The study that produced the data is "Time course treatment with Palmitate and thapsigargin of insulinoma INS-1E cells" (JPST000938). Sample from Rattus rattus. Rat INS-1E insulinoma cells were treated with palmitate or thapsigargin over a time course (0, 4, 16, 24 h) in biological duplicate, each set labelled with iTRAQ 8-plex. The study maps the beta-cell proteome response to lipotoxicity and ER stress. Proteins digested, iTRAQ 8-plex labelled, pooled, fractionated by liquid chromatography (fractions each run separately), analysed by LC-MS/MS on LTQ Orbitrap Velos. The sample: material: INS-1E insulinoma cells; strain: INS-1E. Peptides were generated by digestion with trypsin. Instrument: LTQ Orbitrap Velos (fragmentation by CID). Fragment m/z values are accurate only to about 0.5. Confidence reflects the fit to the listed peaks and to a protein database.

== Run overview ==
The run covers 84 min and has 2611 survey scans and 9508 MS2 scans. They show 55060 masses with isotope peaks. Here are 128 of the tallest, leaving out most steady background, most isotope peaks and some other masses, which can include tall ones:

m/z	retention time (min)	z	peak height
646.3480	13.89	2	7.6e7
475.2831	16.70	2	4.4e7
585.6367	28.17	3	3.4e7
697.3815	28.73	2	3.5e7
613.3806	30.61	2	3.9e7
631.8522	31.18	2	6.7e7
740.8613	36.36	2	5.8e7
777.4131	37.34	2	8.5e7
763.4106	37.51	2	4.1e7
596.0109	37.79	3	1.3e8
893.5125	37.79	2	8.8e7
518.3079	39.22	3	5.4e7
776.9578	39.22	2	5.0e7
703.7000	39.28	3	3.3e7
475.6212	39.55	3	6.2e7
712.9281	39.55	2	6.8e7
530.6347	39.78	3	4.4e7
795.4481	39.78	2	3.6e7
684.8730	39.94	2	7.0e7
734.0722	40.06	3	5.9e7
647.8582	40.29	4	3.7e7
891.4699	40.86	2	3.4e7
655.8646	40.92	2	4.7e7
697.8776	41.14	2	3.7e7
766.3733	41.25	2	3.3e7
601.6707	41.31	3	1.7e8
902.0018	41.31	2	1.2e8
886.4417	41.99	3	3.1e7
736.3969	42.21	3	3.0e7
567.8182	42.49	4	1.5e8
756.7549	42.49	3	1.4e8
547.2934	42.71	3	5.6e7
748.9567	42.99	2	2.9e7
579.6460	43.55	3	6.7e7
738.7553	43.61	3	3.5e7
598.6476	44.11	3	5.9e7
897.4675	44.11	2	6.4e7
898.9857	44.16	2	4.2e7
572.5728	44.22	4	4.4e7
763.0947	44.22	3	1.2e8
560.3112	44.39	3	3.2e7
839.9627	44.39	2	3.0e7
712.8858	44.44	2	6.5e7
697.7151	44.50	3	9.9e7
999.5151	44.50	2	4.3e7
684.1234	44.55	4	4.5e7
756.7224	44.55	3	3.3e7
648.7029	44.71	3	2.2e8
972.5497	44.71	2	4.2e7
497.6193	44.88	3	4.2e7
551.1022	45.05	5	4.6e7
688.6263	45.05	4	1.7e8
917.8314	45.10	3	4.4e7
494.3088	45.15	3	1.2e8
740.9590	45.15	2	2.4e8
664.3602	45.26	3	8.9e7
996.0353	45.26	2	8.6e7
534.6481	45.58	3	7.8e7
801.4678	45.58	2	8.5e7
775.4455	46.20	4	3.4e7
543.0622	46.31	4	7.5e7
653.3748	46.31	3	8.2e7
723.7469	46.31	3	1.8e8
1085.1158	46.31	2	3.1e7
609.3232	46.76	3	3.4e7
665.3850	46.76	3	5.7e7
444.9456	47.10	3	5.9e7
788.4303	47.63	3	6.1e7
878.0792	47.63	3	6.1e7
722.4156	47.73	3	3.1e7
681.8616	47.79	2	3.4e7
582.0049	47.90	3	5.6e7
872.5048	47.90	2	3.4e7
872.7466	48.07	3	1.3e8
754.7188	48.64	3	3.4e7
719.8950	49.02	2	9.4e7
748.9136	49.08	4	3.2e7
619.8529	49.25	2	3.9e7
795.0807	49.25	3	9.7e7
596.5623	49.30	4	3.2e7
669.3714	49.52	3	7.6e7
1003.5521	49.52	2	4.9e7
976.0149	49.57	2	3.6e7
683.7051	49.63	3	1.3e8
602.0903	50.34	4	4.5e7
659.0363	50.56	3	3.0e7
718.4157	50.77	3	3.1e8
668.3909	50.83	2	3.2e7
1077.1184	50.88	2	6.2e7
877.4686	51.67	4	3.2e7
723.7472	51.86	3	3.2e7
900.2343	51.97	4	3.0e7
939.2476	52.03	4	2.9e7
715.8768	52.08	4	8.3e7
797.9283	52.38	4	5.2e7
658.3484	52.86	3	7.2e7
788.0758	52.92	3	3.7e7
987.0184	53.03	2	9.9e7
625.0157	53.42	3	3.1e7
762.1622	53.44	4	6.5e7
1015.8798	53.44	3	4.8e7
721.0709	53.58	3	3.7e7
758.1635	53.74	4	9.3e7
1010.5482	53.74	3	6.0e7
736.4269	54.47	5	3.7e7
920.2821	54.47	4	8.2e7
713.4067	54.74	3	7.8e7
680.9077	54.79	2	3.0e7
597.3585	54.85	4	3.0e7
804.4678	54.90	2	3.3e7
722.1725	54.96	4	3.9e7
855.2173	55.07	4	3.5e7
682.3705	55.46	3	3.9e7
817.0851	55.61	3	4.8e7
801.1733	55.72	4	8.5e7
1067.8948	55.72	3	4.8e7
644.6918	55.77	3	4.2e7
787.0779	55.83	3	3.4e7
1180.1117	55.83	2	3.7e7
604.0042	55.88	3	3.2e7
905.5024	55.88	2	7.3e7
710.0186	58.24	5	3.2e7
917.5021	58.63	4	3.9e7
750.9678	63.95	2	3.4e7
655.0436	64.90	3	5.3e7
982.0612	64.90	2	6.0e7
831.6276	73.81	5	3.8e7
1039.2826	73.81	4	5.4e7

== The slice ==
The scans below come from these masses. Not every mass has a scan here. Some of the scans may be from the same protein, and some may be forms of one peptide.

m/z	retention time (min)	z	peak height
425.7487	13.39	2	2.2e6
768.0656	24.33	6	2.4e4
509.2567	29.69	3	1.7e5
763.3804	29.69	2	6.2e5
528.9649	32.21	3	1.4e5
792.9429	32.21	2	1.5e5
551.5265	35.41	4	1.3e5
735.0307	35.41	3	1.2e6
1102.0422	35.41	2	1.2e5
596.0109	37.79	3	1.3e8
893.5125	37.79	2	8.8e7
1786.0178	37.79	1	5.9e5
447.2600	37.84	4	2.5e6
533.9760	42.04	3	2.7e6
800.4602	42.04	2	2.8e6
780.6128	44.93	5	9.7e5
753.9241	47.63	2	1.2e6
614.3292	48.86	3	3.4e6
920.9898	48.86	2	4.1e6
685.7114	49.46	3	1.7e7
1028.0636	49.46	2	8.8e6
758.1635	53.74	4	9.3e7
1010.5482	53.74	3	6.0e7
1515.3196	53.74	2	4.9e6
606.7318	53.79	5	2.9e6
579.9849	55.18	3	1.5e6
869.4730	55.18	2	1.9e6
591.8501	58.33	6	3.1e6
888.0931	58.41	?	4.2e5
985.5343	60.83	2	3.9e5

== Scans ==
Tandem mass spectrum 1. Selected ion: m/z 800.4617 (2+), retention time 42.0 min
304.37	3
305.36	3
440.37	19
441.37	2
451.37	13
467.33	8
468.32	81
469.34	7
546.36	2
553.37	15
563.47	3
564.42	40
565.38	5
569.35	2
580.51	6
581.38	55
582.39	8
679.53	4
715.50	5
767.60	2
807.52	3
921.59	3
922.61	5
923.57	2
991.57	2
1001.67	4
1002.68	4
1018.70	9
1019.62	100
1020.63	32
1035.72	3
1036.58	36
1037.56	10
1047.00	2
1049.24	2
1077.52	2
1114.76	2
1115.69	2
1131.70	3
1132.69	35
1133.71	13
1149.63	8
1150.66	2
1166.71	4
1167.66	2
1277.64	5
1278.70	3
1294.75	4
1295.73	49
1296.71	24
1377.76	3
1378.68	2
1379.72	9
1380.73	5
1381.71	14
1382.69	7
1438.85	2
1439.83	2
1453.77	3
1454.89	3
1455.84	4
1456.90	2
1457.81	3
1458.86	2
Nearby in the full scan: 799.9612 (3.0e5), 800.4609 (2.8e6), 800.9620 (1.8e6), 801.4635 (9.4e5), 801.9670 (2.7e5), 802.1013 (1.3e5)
Explained peaks:
451.37,y(1)
564.42,y(2)
679.53,y(3)
922.61,y(5)
1019.62,y(6)
1132.69,y(7)
468.32,b(1)
581.38,b(2)
807.52,b(4)
921.59,b(5)
1036.58,b(6)
1149.63,b(7)
546.36,y(2)-H2O
1001.67,y(6)-H2O
1114.76,y(7)-H2O
563.47,b(2)-H2O
1018.70,b(6)-H2O
1131.70,b(7)-H2O
440.37,a(1)
553.37,a(2)
469.34,b(1) isotope
565.38,y(2) isotope
582.39,b(2) isotope
923.57,y(5) isotope
1020.63,y(6) isotope
1037.56,b(6) isotope
1133.71,y(7) isotope
1150.66,b(7) isotope
Likeliest peptide: [iTRAQ8plex]-YLPENDLK[iTRAQ8plex], 0.99

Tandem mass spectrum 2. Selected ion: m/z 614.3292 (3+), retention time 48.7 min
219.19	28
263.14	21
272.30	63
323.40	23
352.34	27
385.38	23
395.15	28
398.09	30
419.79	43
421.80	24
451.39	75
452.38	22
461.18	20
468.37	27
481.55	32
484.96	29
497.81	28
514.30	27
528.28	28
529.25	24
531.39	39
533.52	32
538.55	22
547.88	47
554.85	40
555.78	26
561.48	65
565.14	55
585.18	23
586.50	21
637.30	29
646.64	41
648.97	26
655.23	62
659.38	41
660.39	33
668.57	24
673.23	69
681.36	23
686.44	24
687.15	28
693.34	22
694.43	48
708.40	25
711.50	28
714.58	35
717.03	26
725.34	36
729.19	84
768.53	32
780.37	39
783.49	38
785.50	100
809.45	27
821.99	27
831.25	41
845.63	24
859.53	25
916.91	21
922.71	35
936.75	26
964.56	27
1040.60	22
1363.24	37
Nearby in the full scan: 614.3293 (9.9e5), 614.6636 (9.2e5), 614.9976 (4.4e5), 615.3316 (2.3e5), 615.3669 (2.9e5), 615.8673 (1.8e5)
Explained peaks:
272.30,y(2)
385.38,y(3)
323.40,y(5)²⁺
554.85,y(9)²⁺
655.23,b(9)²⁺
729.19,b(10)²⁺
785.50,b(11)²⁺
514.30,y(4)-H2O
461.18,b(6)²⁺ or y(7)²⁺
Likeliest peptide: [iTRAQ8plex]-GEIETSQM[Oxidation]LFIPR, 0.75; or something unlisted, 0.25

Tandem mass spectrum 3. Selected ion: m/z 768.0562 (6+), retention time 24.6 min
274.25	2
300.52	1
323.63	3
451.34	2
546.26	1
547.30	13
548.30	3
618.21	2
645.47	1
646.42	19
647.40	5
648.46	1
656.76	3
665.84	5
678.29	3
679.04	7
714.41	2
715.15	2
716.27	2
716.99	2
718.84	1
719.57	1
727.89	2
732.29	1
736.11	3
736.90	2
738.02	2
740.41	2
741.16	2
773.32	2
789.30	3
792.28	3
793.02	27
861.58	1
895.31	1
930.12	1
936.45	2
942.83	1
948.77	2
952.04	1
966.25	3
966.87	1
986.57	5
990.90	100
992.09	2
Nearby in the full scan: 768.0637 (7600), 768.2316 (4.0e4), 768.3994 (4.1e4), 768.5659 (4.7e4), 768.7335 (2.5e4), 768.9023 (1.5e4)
Explained peaks: no ion series assigned
Likeliest peptide: no reliable match

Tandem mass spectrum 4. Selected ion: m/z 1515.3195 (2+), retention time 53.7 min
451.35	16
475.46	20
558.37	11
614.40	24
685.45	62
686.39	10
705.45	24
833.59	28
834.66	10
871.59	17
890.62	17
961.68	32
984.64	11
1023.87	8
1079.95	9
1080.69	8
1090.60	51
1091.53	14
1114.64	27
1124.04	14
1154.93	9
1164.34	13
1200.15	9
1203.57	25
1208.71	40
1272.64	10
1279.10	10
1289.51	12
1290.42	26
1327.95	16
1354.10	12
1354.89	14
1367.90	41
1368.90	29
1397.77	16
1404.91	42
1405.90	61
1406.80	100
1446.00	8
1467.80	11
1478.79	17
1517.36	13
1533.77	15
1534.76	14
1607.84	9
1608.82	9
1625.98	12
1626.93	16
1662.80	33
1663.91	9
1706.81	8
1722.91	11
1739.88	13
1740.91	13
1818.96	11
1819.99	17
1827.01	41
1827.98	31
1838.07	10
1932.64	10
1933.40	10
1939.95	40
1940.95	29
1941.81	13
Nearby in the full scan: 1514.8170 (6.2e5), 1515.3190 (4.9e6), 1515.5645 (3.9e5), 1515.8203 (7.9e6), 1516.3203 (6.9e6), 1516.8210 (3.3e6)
Explained peaks:
451.35,y(1)
614.40,y(2)
685.45,y(3)
871.59,y(5)
984.64,y(6)
1367.90,y(9)
1625.98,y(11)
1739.88,y(12)
1827.01,y(13)
1939.95,y(14)
1327.95,y(21)²⁺
475.46,b(2)
705.45,b(4)
833.59,b(5)
890.62,b(6)
961.68,b(7)
1090.60,b(8)
1203.57,b(9)
1404.91,b(11)
1533.77,b(12)
1662.80,b(13)
1818.96,b(14)
1208.71,b(20)²⁺
1080.69,y(7)-NH3
1722.91,y(12)-NH3
558.37,b(3)-H2O
1272.64,b(10)-H2O
1290.42,b(21)²⁺ or b(10)
686.39,y(3) isotope
834.66,b(5) isotope
1091.53,b(8) isotope
1368.90,y(9) isotope
1534.76,b(12) isotope
1663.91,b(13) isotope
1740.91,y(12) isotope
1827.98,y(13) isotope
1940.95,y(14) isotope
Likeliest peptide: [iTRAQ8plex]-AVTEQGAELSNEERNLLSVAYK[iTRAQ8plex], 0.99

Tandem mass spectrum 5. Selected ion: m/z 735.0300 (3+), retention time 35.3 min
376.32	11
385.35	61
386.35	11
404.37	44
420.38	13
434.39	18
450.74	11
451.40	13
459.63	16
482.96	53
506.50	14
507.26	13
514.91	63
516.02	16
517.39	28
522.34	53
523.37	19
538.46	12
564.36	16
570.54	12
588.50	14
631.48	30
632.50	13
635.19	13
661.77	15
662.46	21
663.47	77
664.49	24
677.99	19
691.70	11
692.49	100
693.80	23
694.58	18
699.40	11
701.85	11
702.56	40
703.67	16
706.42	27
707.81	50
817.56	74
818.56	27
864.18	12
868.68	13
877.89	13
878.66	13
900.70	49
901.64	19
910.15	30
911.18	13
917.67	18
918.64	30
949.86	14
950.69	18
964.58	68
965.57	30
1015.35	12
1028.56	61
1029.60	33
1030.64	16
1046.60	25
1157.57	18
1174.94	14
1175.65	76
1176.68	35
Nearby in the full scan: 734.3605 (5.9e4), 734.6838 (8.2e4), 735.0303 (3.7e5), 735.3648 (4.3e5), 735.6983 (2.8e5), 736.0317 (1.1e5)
Explained peaks:
385.35,y(3)
522.34,y(4)
1028.56,y(8)
514.91,y(8)²⁺
1157.57,y(9)
693.80,y(11)²⁺
900.70,y(15)²⁺
404.37,b(1)
517.39,b(2)
631.48,b(3)
702.56,b(4)
817.56,b(5)
918.64,b(6)
1046.60,b(7)
1175.65,b(8)
588.50,b(8)²⁺
910.15,b(13)²⁺
1015.35,b(15)²⁺
376.32,a(1)
386.35,y(3) isotope
523.37,y(4) isotope
632.50,b(3) isotope
703.67,b(4) isotope
818.56,b(5) isotope
1029.60,y(8) isotope
1176.68,b(8) isotope
Likeliest peptide: [iTRAQ8plex]-VLNADTQEPM[Oxidation]M[Oxidation]DHPLR, 0.99

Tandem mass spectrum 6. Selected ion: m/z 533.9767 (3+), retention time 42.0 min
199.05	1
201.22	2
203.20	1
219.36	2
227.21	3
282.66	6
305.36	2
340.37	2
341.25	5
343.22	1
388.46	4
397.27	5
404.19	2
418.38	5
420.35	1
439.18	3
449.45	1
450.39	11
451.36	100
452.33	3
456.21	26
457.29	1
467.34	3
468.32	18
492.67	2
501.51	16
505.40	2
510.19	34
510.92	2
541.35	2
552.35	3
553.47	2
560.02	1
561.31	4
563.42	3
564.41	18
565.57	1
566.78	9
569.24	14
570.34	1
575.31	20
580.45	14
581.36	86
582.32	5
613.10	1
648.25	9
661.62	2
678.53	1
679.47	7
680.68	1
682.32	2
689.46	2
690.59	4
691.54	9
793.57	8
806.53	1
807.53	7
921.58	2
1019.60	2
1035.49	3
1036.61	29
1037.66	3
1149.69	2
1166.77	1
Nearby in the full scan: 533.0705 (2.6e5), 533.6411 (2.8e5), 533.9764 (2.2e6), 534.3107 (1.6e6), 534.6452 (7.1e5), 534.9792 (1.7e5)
The same neutral mass as scan 1, at another charge and at about the same time. Shared peaks include that scan's b(4), b(5), b(6), b(7), y(1), y(2), y(3) and y(6).
Explained peaks:
451.36,y(1)
564.41,y(2)
282.66,y(2)²⁺
679.47,y(3)
793.57,y(4)
397.27,y(4)²⁺
1019.60,y(6)
510.19,y(6)²⁺
468.32,b(1)
581.36,b(2)
807.53,b(4)
921.58,b(5)
1036.61,b(6)
1149.69,b(7)
575.31,b(7)²⁺
388.46,y(4)-H2O²⁺
501.51,y(6)-H2O²⁺
563.42,b(2)-H2O
565.57,y(2) isotope
582.32,b(2) isotope
1037.66,b(6) isotope
Likeliest peptide: [iTRAQ8plex]-YLPENDLK[iTRAQ8plex], 0.99

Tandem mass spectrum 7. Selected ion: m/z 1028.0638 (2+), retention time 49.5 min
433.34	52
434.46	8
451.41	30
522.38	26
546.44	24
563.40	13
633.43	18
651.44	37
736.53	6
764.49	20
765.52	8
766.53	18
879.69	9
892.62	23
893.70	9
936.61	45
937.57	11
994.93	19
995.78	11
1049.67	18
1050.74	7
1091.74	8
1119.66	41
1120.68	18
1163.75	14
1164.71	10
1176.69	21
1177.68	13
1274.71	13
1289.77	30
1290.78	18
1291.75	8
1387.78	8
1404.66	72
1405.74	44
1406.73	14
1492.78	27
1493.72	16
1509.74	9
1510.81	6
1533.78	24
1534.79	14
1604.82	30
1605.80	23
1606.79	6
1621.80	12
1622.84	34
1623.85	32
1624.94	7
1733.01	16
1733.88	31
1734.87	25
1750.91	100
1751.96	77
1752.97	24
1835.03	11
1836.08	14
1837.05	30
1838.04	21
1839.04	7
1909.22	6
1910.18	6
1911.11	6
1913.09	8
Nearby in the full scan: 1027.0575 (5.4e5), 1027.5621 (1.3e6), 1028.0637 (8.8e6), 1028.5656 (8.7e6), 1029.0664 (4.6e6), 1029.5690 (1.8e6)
Explained peaks:
451.41,y(1)
522.38,y(2)
651.44,y(3)
766.53,y(4)
879.69,y(5)
936.61,y(6)
1049.67,y(7)
1163.75,y(8)
1291.75,y(9)
1509.74,y(10)
1622.84,y(11)
433.34,b(1)
546.44,b(2)
764.49,b(3)
892.62,b(4)
1119.66,b(6)
1176.69,b(7)
1289.77,b(8)
1404.66,b(9)
1533.78,b(10)
1604.82,b(11)
633.43,y(3)-H2O
1274.71,y(9)-NH3
1492.78,y(10)-NH3
1387.78,b(9)-NH3
736.53,a(3)
434.46,b(1) isotope
765.52,b(3) isotope
893.70,b(4) isotope
937.57,y(6) isotope
1050.74,y(7) isotope
1120.68,b(6) isotope
1164.71,y(8) isotope
1177.68,b(7) isotope
1290.78,b(8) isotope
1405.74,b(9) isotope
1493.72,y(10)-NH3 isotope
1510.81,y(10) isotope
1534.79,b(10) isotope
1605.80,b(11) isotope
1623.85,y(11) isotope
Likeliest peptide: [iTRAQ8plex]-QIW[Dioxidation]QNLGLDEAK[iTRAQ8plex], 0.90

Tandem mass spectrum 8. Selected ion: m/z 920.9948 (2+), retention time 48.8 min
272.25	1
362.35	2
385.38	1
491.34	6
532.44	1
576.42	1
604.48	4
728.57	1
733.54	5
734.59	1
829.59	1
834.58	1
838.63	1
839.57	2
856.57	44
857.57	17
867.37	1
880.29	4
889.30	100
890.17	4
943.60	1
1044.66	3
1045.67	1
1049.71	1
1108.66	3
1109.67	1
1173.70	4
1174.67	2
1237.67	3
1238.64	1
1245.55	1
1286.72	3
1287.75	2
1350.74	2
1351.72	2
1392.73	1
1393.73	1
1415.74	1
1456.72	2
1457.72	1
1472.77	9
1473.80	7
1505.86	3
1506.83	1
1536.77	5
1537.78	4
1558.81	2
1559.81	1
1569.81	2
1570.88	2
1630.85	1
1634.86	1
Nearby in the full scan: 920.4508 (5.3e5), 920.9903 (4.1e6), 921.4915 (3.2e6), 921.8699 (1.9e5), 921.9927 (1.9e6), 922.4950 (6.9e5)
Explained peaks:
272.25,y(2)
1108.66,y(9)
1237.67,y(10)
1350.74,y(11)
491.34,b(2)
604.48,b(3)
733.54,b(4)
1569.81,b(11)
576.42,a(3)
734.59,b(4) isotope
1109.67,y(9) isotope
1238.64,y(10) isotope
1351.72,y(11) isotope
1570.88,b(11) isotope
Likeliest peptide: [iTRAQ8plex]-GEIETSQM[Oxidation]LFIPR, 0.90

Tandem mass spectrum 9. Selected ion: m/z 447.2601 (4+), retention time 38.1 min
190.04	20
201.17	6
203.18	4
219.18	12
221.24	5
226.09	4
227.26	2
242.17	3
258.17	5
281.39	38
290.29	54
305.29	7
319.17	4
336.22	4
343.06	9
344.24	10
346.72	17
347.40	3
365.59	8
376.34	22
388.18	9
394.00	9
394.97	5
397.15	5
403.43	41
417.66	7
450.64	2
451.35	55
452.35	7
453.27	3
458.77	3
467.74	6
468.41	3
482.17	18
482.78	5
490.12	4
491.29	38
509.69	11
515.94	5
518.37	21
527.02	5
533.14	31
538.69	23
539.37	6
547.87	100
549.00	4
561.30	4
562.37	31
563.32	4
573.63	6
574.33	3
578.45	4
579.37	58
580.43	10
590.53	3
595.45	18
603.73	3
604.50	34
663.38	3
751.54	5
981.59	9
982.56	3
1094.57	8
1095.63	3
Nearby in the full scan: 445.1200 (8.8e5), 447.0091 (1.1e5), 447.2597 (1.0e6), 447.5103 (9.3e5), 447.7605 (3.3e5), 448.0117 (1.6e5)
Explained peaks:
451.35,y(1)
579.37,y(2)
290.29,y(2)²⁺
346.72,y(3)²⁺
403.43,y(4)²⁺
467.74,y(5)²⁺
518.37,y(6)²⁺
533.14,y(8)³⁺
190.04,b(1)
319.17,b(2)
751.54,b(3)
376.34,b(3)²⁺
981.59,b(5)
491.29,b(5)²⁺
1094.57,b(6)
547.87,b(6)²⁺
604.50,b(7)²⁺
562.37,y(2)-NH3
482.17,b(5)-H2O²⁺
538.69,b(6)-H2O²⁺
595.45,b(7)-H2O²⁺
509.69,y(6)-H2O²⁺ or y(6)-NH3²⁺
452.35,y(1) isotope
563.32,y(2)-NH3 isotope
580.43,y(2) isotope
982.56,b(5) isotope
1095.63,b(6) isotope
Likeliest peptide: [Acetyl]-M[Oxidation]EK[iTRAQ8plex]TELIQK[iTRAQ8plex], 0.99

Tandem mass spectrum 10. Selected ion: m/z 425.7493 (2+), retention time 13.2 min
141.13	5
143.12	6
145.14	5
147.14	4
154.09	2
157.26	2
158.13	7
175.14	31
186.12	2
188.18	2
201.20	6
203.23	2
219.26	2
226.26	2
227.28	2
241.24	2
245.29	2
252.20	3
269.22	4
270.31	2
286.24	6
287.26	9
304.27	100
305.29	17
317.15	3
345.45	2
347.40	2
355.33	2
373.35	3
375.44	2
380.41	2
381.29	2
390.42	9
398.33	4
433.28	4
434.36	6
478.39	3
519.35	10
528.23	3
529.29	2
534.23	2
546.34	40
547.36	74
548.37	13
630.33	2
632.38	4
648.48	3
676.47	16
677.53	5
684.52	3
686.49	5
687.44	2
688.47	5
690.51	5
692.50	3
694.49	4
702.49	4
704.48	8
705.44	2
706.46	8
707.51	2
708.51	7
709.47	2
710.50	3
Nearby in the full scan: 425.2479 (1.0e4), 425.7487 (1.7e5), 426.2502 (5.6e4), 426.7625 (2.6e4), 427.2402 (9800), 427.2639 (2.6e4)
Explained peaks: no ion series assigned
Likeliest peptide: none found

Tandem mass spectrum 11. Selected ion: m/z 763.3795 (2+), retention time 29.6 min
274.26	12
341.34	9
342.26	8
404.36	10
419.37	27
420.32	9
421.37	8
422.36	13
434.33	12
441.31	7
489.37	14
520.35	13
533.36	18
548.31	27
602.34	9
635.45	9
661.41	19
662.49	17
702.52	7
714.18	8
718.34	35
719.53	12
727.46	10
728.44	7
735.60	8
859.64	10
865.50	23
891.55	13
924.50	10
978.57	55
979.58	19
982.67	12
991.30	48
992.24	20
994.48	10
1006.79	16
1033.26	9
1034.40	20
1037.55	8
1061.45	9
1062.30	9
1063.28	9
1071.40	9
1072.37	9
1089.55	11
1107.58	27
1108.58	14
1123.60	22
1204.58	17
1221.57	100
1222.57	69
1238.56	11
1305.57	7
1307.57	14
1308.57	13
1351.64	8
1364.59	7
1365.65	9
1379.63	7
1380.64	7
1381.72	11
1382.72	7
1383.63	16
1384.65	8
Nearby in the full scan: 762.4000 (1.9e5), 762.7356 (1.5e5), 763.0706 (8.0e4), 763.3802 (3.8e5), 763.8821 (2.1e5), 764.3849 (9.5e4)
Explained peaks:
489.37,y(4)
602.34,y(5)
891.55,y(7)
978.57,y(8)
1107.58,y(9)
419.37,b(1)
548.31,b(2)
635.45,b(3)
924.50,b(5)
1037.55,b(6)
1238.56,b(8)
1351.64,b(9)
1089.55,y(9)-H2O
1221.57,b(8)-NH3
520.35,a(2)
420.32,b(1) isotope
979.58,y(8) isotope
1108.58,y(9) isotope
1222.57,b(8)-NH3 isotope
Likeliest peptide: [iTRAQ8plex]-NESEC[Carbamidomethyl]LSNIR, 0.99

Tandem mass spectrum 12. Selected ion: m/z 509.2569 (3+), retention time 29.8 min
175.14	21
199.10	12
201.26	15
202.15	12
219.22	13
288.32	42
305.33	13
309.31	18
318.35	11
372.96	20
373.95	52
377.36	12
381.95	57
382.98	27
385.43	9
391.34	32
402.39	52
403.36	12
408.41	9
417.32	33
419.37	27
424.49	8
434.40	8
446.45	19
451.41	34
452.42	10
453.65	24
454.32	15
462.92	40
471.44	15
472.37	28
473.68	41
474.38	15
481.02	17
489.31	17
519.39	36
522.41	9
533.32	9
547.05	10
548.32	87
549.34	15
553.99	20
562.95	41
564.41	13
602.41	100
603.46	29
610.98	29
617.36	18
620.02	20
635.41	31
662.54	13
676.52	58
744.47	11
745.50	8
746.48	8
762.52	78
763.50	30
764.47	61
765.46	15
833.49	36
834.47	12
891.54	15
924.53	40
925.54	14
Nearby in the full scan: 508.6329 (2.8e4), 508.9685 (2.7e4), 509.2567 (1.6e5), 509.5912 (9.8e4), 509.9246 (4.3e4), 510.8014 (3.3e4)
The same neutral mass as scan 11, in a different charge state and at about the same time. The peaks in common include scan 11's b(1), b(2), b(3), b(5), y(4), y(5) and y(7).
Explained peaks:
175.14,y(1)
288.32,y(2)
402.39,y(3)
489.31,y(4)
602.41,y(5)
762.52,y(6)
381.95,y(6)²⁺
891.54,y(7)
446.45,y(7)²⁺
419.37,b(1)
548.32,b(2)
635.41,b(3)
764.47,b(4)
924.53,b(5)
462.92,b(5)²⁺
519.39,b(6)²⁺
562.95,b(7)²⁺
620.02,b(8)²⁺
676.52,b(9)²⁺
472.37,y(4)-NH3
610.98,b(8)-H2O²⁺
391.34,a(1)
403.36,y(3) isotope
549.34,b(2) isotope
603.46,y(5) isotope
763.50,y(6) isotope
765.46,b(4) isotope
925.54,b(5) isotope
Likeliest peptide: [iTRAQ8plex]-NESEC[Carbamidomethyl]LSNIR, 0.99

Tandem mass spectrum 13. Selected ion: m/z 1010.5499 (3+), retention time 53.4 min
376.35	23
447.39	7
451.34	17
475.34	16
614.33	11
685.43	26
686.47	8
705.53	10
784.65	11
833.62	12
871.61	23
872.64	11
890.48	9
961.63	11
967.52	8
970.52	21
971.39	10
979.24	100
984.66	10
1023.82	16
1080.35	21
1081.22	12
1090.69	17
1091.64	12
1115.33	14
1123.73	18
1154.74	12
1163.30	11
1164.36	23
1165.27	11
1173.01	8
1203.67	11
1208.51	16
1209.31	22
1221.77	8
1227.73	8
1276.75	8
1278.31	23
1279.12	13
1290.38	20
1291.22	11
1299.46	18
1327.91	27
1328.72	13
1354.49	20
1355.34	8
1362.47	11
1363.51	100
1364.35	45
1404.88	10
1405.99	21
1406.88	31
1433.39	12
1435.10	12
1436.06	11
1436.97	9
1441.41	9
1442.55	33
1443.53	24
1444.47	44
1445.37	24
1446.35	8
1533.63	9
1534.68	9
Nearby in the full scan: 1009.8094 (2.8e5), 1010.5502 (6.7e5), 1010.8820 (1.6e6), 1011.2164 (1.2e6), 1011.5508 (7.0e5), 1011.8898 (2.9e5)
The same neutral mass as scan 4, at another charge and at about the same time. The peaks in common include scan 4's b(12), b(20)²⁺, y(1), y(2), y(3), y(5), y(6) and y(21)²⁺.
Explained peaks:
451.34,y(1)
614.33,y(2)
685.43,y(3)
784.65,y(4)
871.61,y(5)
984.66,y(6)
970.52,y(14)²⁺
1163.30,y(18)²⁺
1227.73,y(19)²⁺
1278.31,y(20)²⁺
1327.91,y(21)²⁺
376.35,b(1)
475.34,b(2)
705.53,b(4)
833.62,b(5)
890.48,b(6)
961.63,b(7)
1090.69,b(8)
1203.67,b(9)
1404.88,b(11)
1533.63,b(12)
1023.82,b(16)²⁺
1080.35,b(17)²⁺
1123.73,b(18)²⁺
1173.01,b(19)²⁺
1208.51,b(20)²⁺
1290.38,b(21)²⁺
1164.36,b(19)-H2O²⁺
447.39,a(2)
686.47,y(3) isotope
872.64,y(5) isotope
1091.64,b(8) isotope
1534.68,b(12) isotope
Likeliest peptide: [iTRAQ8plex]-AVTEQGAELSNEERNLLSVAYK[iTRAQ8plex], 0.99

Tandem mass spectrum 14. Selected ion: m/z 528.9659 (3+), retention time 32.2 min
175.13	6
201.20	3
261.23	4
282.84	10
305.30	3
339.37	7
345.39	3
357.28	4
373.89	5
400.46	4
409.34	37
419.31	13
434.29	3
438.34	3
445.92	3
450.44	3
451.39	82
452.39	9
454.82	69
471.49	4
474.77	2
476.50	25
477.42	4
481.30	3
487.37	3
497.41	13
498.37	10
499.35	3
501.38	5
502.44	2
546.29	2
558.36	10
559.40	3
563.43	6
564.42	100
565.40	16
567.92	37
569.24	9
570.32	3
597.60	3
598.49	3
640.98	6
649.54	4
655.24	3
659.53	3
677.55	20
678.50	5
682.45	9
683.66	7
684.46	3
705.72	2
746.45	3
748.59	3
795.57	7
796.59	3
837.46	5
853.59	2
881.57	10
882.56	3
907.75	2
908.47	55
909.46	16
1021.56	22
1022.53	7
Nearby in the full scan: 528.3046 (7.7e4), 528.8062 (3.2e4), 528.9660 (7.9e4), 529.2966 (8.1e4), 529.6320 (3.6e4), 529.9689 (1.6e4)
Explained peaks:
451.39,y(1)
564.42,y(2)
282.84,y(2)²⁺
677.55,y(3)
748.59,y(4)
434.29,b(1)
563.43,b(2)
837.46,b(4)
419.31,b(4)²⁺
908.47,b(5)
1021.56,b(6)
567.92,b(7)²⁺
454.82,y(5)²⁺ or b(5)²⁺
452.39,y(1) isotope
565.40,y(2) isotope
678.50,y(3) isotope
909.46,b(5) isotope
Likeliest peptide: [iTRAQ8plex]-EENC[Carbamidomethyl]AILK[iTRAQ8plex], 0.99

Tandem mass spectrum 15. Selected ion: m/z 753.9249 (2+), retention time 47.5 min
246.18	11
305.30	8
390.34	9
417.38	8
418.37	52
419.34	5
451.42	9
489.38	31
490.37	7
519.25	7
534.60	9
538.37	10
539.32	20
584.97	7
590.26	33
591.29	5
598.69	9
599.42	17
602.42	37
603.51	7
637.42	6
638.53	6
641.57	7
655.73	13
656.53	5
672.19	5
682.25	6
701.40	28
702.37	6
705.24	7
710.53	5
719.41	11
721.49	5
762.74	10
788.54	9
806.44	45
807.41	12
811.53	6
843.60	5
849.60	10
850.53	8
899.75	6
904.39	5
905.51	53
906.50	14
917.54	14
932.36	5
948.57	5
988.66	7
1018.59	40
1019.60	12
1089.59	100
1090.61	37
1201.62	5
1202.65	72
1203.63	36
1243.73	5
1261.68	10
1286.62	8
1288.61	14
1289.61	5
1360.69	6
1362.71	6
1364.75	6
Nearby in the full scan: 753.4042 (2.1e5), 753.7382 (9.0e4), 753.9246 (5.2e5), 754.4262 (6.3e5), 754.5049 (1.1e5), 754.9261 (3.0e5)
Explained peaks:
246.18,y(2)
519.25,y(5)
590.26,y(6)
719.41,y(7)
806.44,y(8)
905.51,y(9)
1018.59,y(10)
1089.59,y(11)
418.37,b(1)
489.38,b(2)
602.42,b(3)
788.54,b(5)
917.54,b(6)
988.66,b(7)
1261.68,b(10)
1243.73,b(10)-H2O
390.34,a(1)
701.40,y(7)-H2O or b(4)
419.34,b(1) isotope
490.37,b(2) isotope
591.29,y(6) isotope
603.51,b(3) isotope
807.41,y(8) isotope
906.50,y(9) isotope
1019.60,y(10) isotope
1090.61,y(11) isotope
Likeliest peptide: [iTRAQ8plex]-IALVSEAGSEAR, 0.99

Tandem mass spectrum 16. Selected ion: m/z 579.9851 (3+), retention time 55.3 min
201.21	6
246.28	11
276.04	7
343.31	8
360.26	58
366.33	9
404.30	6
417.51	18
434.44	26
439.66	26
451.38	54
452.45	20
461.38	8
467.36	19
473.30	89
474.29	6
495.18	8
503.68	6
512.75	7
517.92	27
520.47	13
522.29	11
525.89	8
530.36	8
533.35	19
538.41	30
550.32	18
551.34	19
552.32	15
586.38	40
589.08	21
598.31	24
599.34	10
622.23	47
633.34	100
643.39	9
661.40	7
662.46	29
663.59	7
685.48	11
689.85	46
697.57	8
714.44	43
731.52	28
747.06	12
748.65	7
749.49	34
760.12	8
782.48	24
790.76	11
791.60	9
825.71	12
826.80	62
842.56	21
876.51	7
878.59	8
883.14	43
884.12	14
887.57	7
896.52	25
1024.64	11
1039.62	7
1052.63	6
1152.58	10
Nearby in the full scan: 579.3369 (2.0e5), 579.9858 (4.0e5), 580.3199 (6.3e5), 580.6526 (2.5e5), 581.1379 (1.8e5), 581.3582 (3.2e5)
Explained peaks:
246.28,y(2)
360.26,y(3)
473.30,y(4)
586.38,y(5)
714.44,y(6)
842.56,y(7)
434.44,b(1)
533.35,b(2)
662.46,b(3)
749.49,b(4)
896.52,b(5)
1024.64,b(6)
512.75,b(6)²⁺
1152.58,b(7)
633.34,b(8)²⁺
689.85,b(9)²⁺
747.06,b(10)²⁺
782.48,b(11)²⁺
343.31,y(3)-NH3
731.52,b(4)-H2O
878.59,b(5)-H2O
474.29,y(4) isotope
663.59,b(3) isotope
Likeliest peptide: [iTRAQ8plex]-EVESFQQLLNAR, 0.99

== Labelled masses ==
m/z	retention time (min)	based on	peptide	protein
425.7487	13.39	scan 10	unknown	-
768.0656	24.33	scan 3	unknown	-
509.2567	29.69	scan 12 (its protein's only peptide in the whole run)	[iTRAQ8plex]-NESEC[Carbamidomethyl]LSNIR	Arhgef7 (rests on one peptide)
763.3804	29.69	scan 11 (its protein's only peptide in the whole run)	[iTRAQ8plex]-NESEC[Carbamidomethyl]LSNIR	Arhgef7 (rests on one peptide)
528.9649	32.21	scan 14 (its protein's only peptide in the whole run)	[iTRAQ8plex]-EENC[Carbamidomethyl]AILK[iTRAQ8plex]	Thop1 (rests on one peptide)
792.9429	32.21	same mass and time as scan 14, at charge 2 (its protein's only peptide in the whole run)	[iTRAQ8plex]-EENC[Carbamidomethyl]AILK[iTRAQ8plex]	Thop1 (rests on one peptide)
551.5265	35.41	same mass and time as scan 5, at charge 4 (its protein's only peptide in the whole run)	[iTRAQ8plex]-VLNADTQEPM[Oxidation]M[Oxidation]DHPLR	Apba1 (rests on one peptide)
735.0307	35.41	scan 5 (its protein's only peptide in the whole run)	[iTRAQ8plex]-VLNADTQEPM[Oxidation]M[Oxidation]DHPLR	Apba1 (rests on one peptide)
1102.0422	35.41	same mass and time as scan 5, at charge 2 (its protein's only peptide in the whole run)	[iTRAQ8plex]-VLNADTQEPM[Oxidation]M[Oxidation]DHPLR	Apba1 (rests on one peptide)
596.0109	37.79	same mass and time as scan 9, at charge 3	[Acetyl]-M[Oxidation]EK[iTRAQ8plex]TELIQK[iTRAQ8plex]	Ywhaq
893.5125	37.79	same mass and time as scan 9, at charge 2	[Acetyl]-M[Oxidation]EK[iTRAQ8plex]TELIQK[iTRAQ8plex]	Ywhaq
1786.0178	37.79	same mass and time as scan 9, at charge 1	[Acetyl]-M[Oxidation]EK[iTRAQ8plex]TELIQK[iTRAQ8plex]	Ywhaq
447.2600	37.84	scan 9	[Acetyl]-M[Oxidation]EK[iTRAQ8plex]TELIQK[iTRAQ8plex]	Ywhaq
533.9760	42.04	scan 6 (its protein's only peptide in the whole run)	[iTRAQ8plex]-YLPENDLK[iTRAQ8plex]	Ppp6c (rests on one peptide)
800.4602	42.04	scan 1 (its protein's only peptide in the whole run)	[iTRAQ8plex]-YLPENDLK[iTRAQ8plex]	Ppp6c (rests on one peptide)
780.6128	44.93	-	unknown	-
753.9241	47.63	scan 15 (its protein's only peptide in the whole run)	[iTRAQ8plex]-IALVSEAGSEAR	Tmem63a (rests on one peptide)
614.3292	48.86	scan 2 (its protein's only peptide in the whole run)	[iTRAQ8plex]-GEIETSQM[Oxidation]LFIPR (uncertain)	Sphkap, if the peptide is right (rests on one peptide)
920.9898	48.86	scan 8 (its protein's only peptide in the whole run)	[iTRAQ8plex]-GEIETSQM[Oxidation]LFIPR	Sphkap (rests on one peptide)
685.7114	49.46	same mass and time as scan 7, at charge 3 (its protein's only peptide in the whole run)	[iTRAQ8plex]-QIW[Dioxidation]QNLGLDEAK[iTRAQ8plex]	Aars1 (rests on one peptide)
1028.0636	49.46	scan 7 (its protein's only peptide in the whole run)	[iTRAQ8plex]-QIW[Dioxidation]QNLGLDEAK[iTRAQ8plex]	Aars1 (rests on one peptide)
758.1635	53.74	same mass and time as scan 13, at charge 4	[iTRAQ8plex]-AVTEQGAELSNEERNLLSVAYK[iTRAQ8plex]	Ywhaq
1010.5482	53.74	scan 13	[iTRAQ8plex]-AVTEQGAELSNEERNLLSVAYK[iTRAQ8plex]	Ywhaq
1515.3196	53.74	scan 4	[iTRAQ8plex]-AVTEQGAELSNEERNLLSVAYK[iTRAQ8plex]	Ywhaq
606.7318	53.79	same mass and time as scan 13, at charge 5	[iTRAQ8plex]-AVTEQGAELSNEERNLLSVAYK[iTRAQ8plex]	Ywhaq
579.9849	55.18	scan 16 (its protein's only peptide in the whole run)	[iTRAQ8plex]-EVESFQQLLNAR	Vps52 (rests on one peptide)
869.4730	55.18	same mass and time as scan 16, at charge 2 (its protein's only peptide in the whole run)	[iTRAQ8plex]-EVESFQQLLNAR	Vps52 (rests on one peptide)
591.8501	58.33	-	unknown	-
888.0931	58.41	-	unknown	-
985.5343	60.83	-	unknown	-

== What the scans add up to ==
- Scans 4, 9 and 13: 2 peptides of 14-3-3 protein theta (Ywhaq, P68255, Rattus norvegicus). These scans cover residues 1-9 and 28-49 of its 245 residues.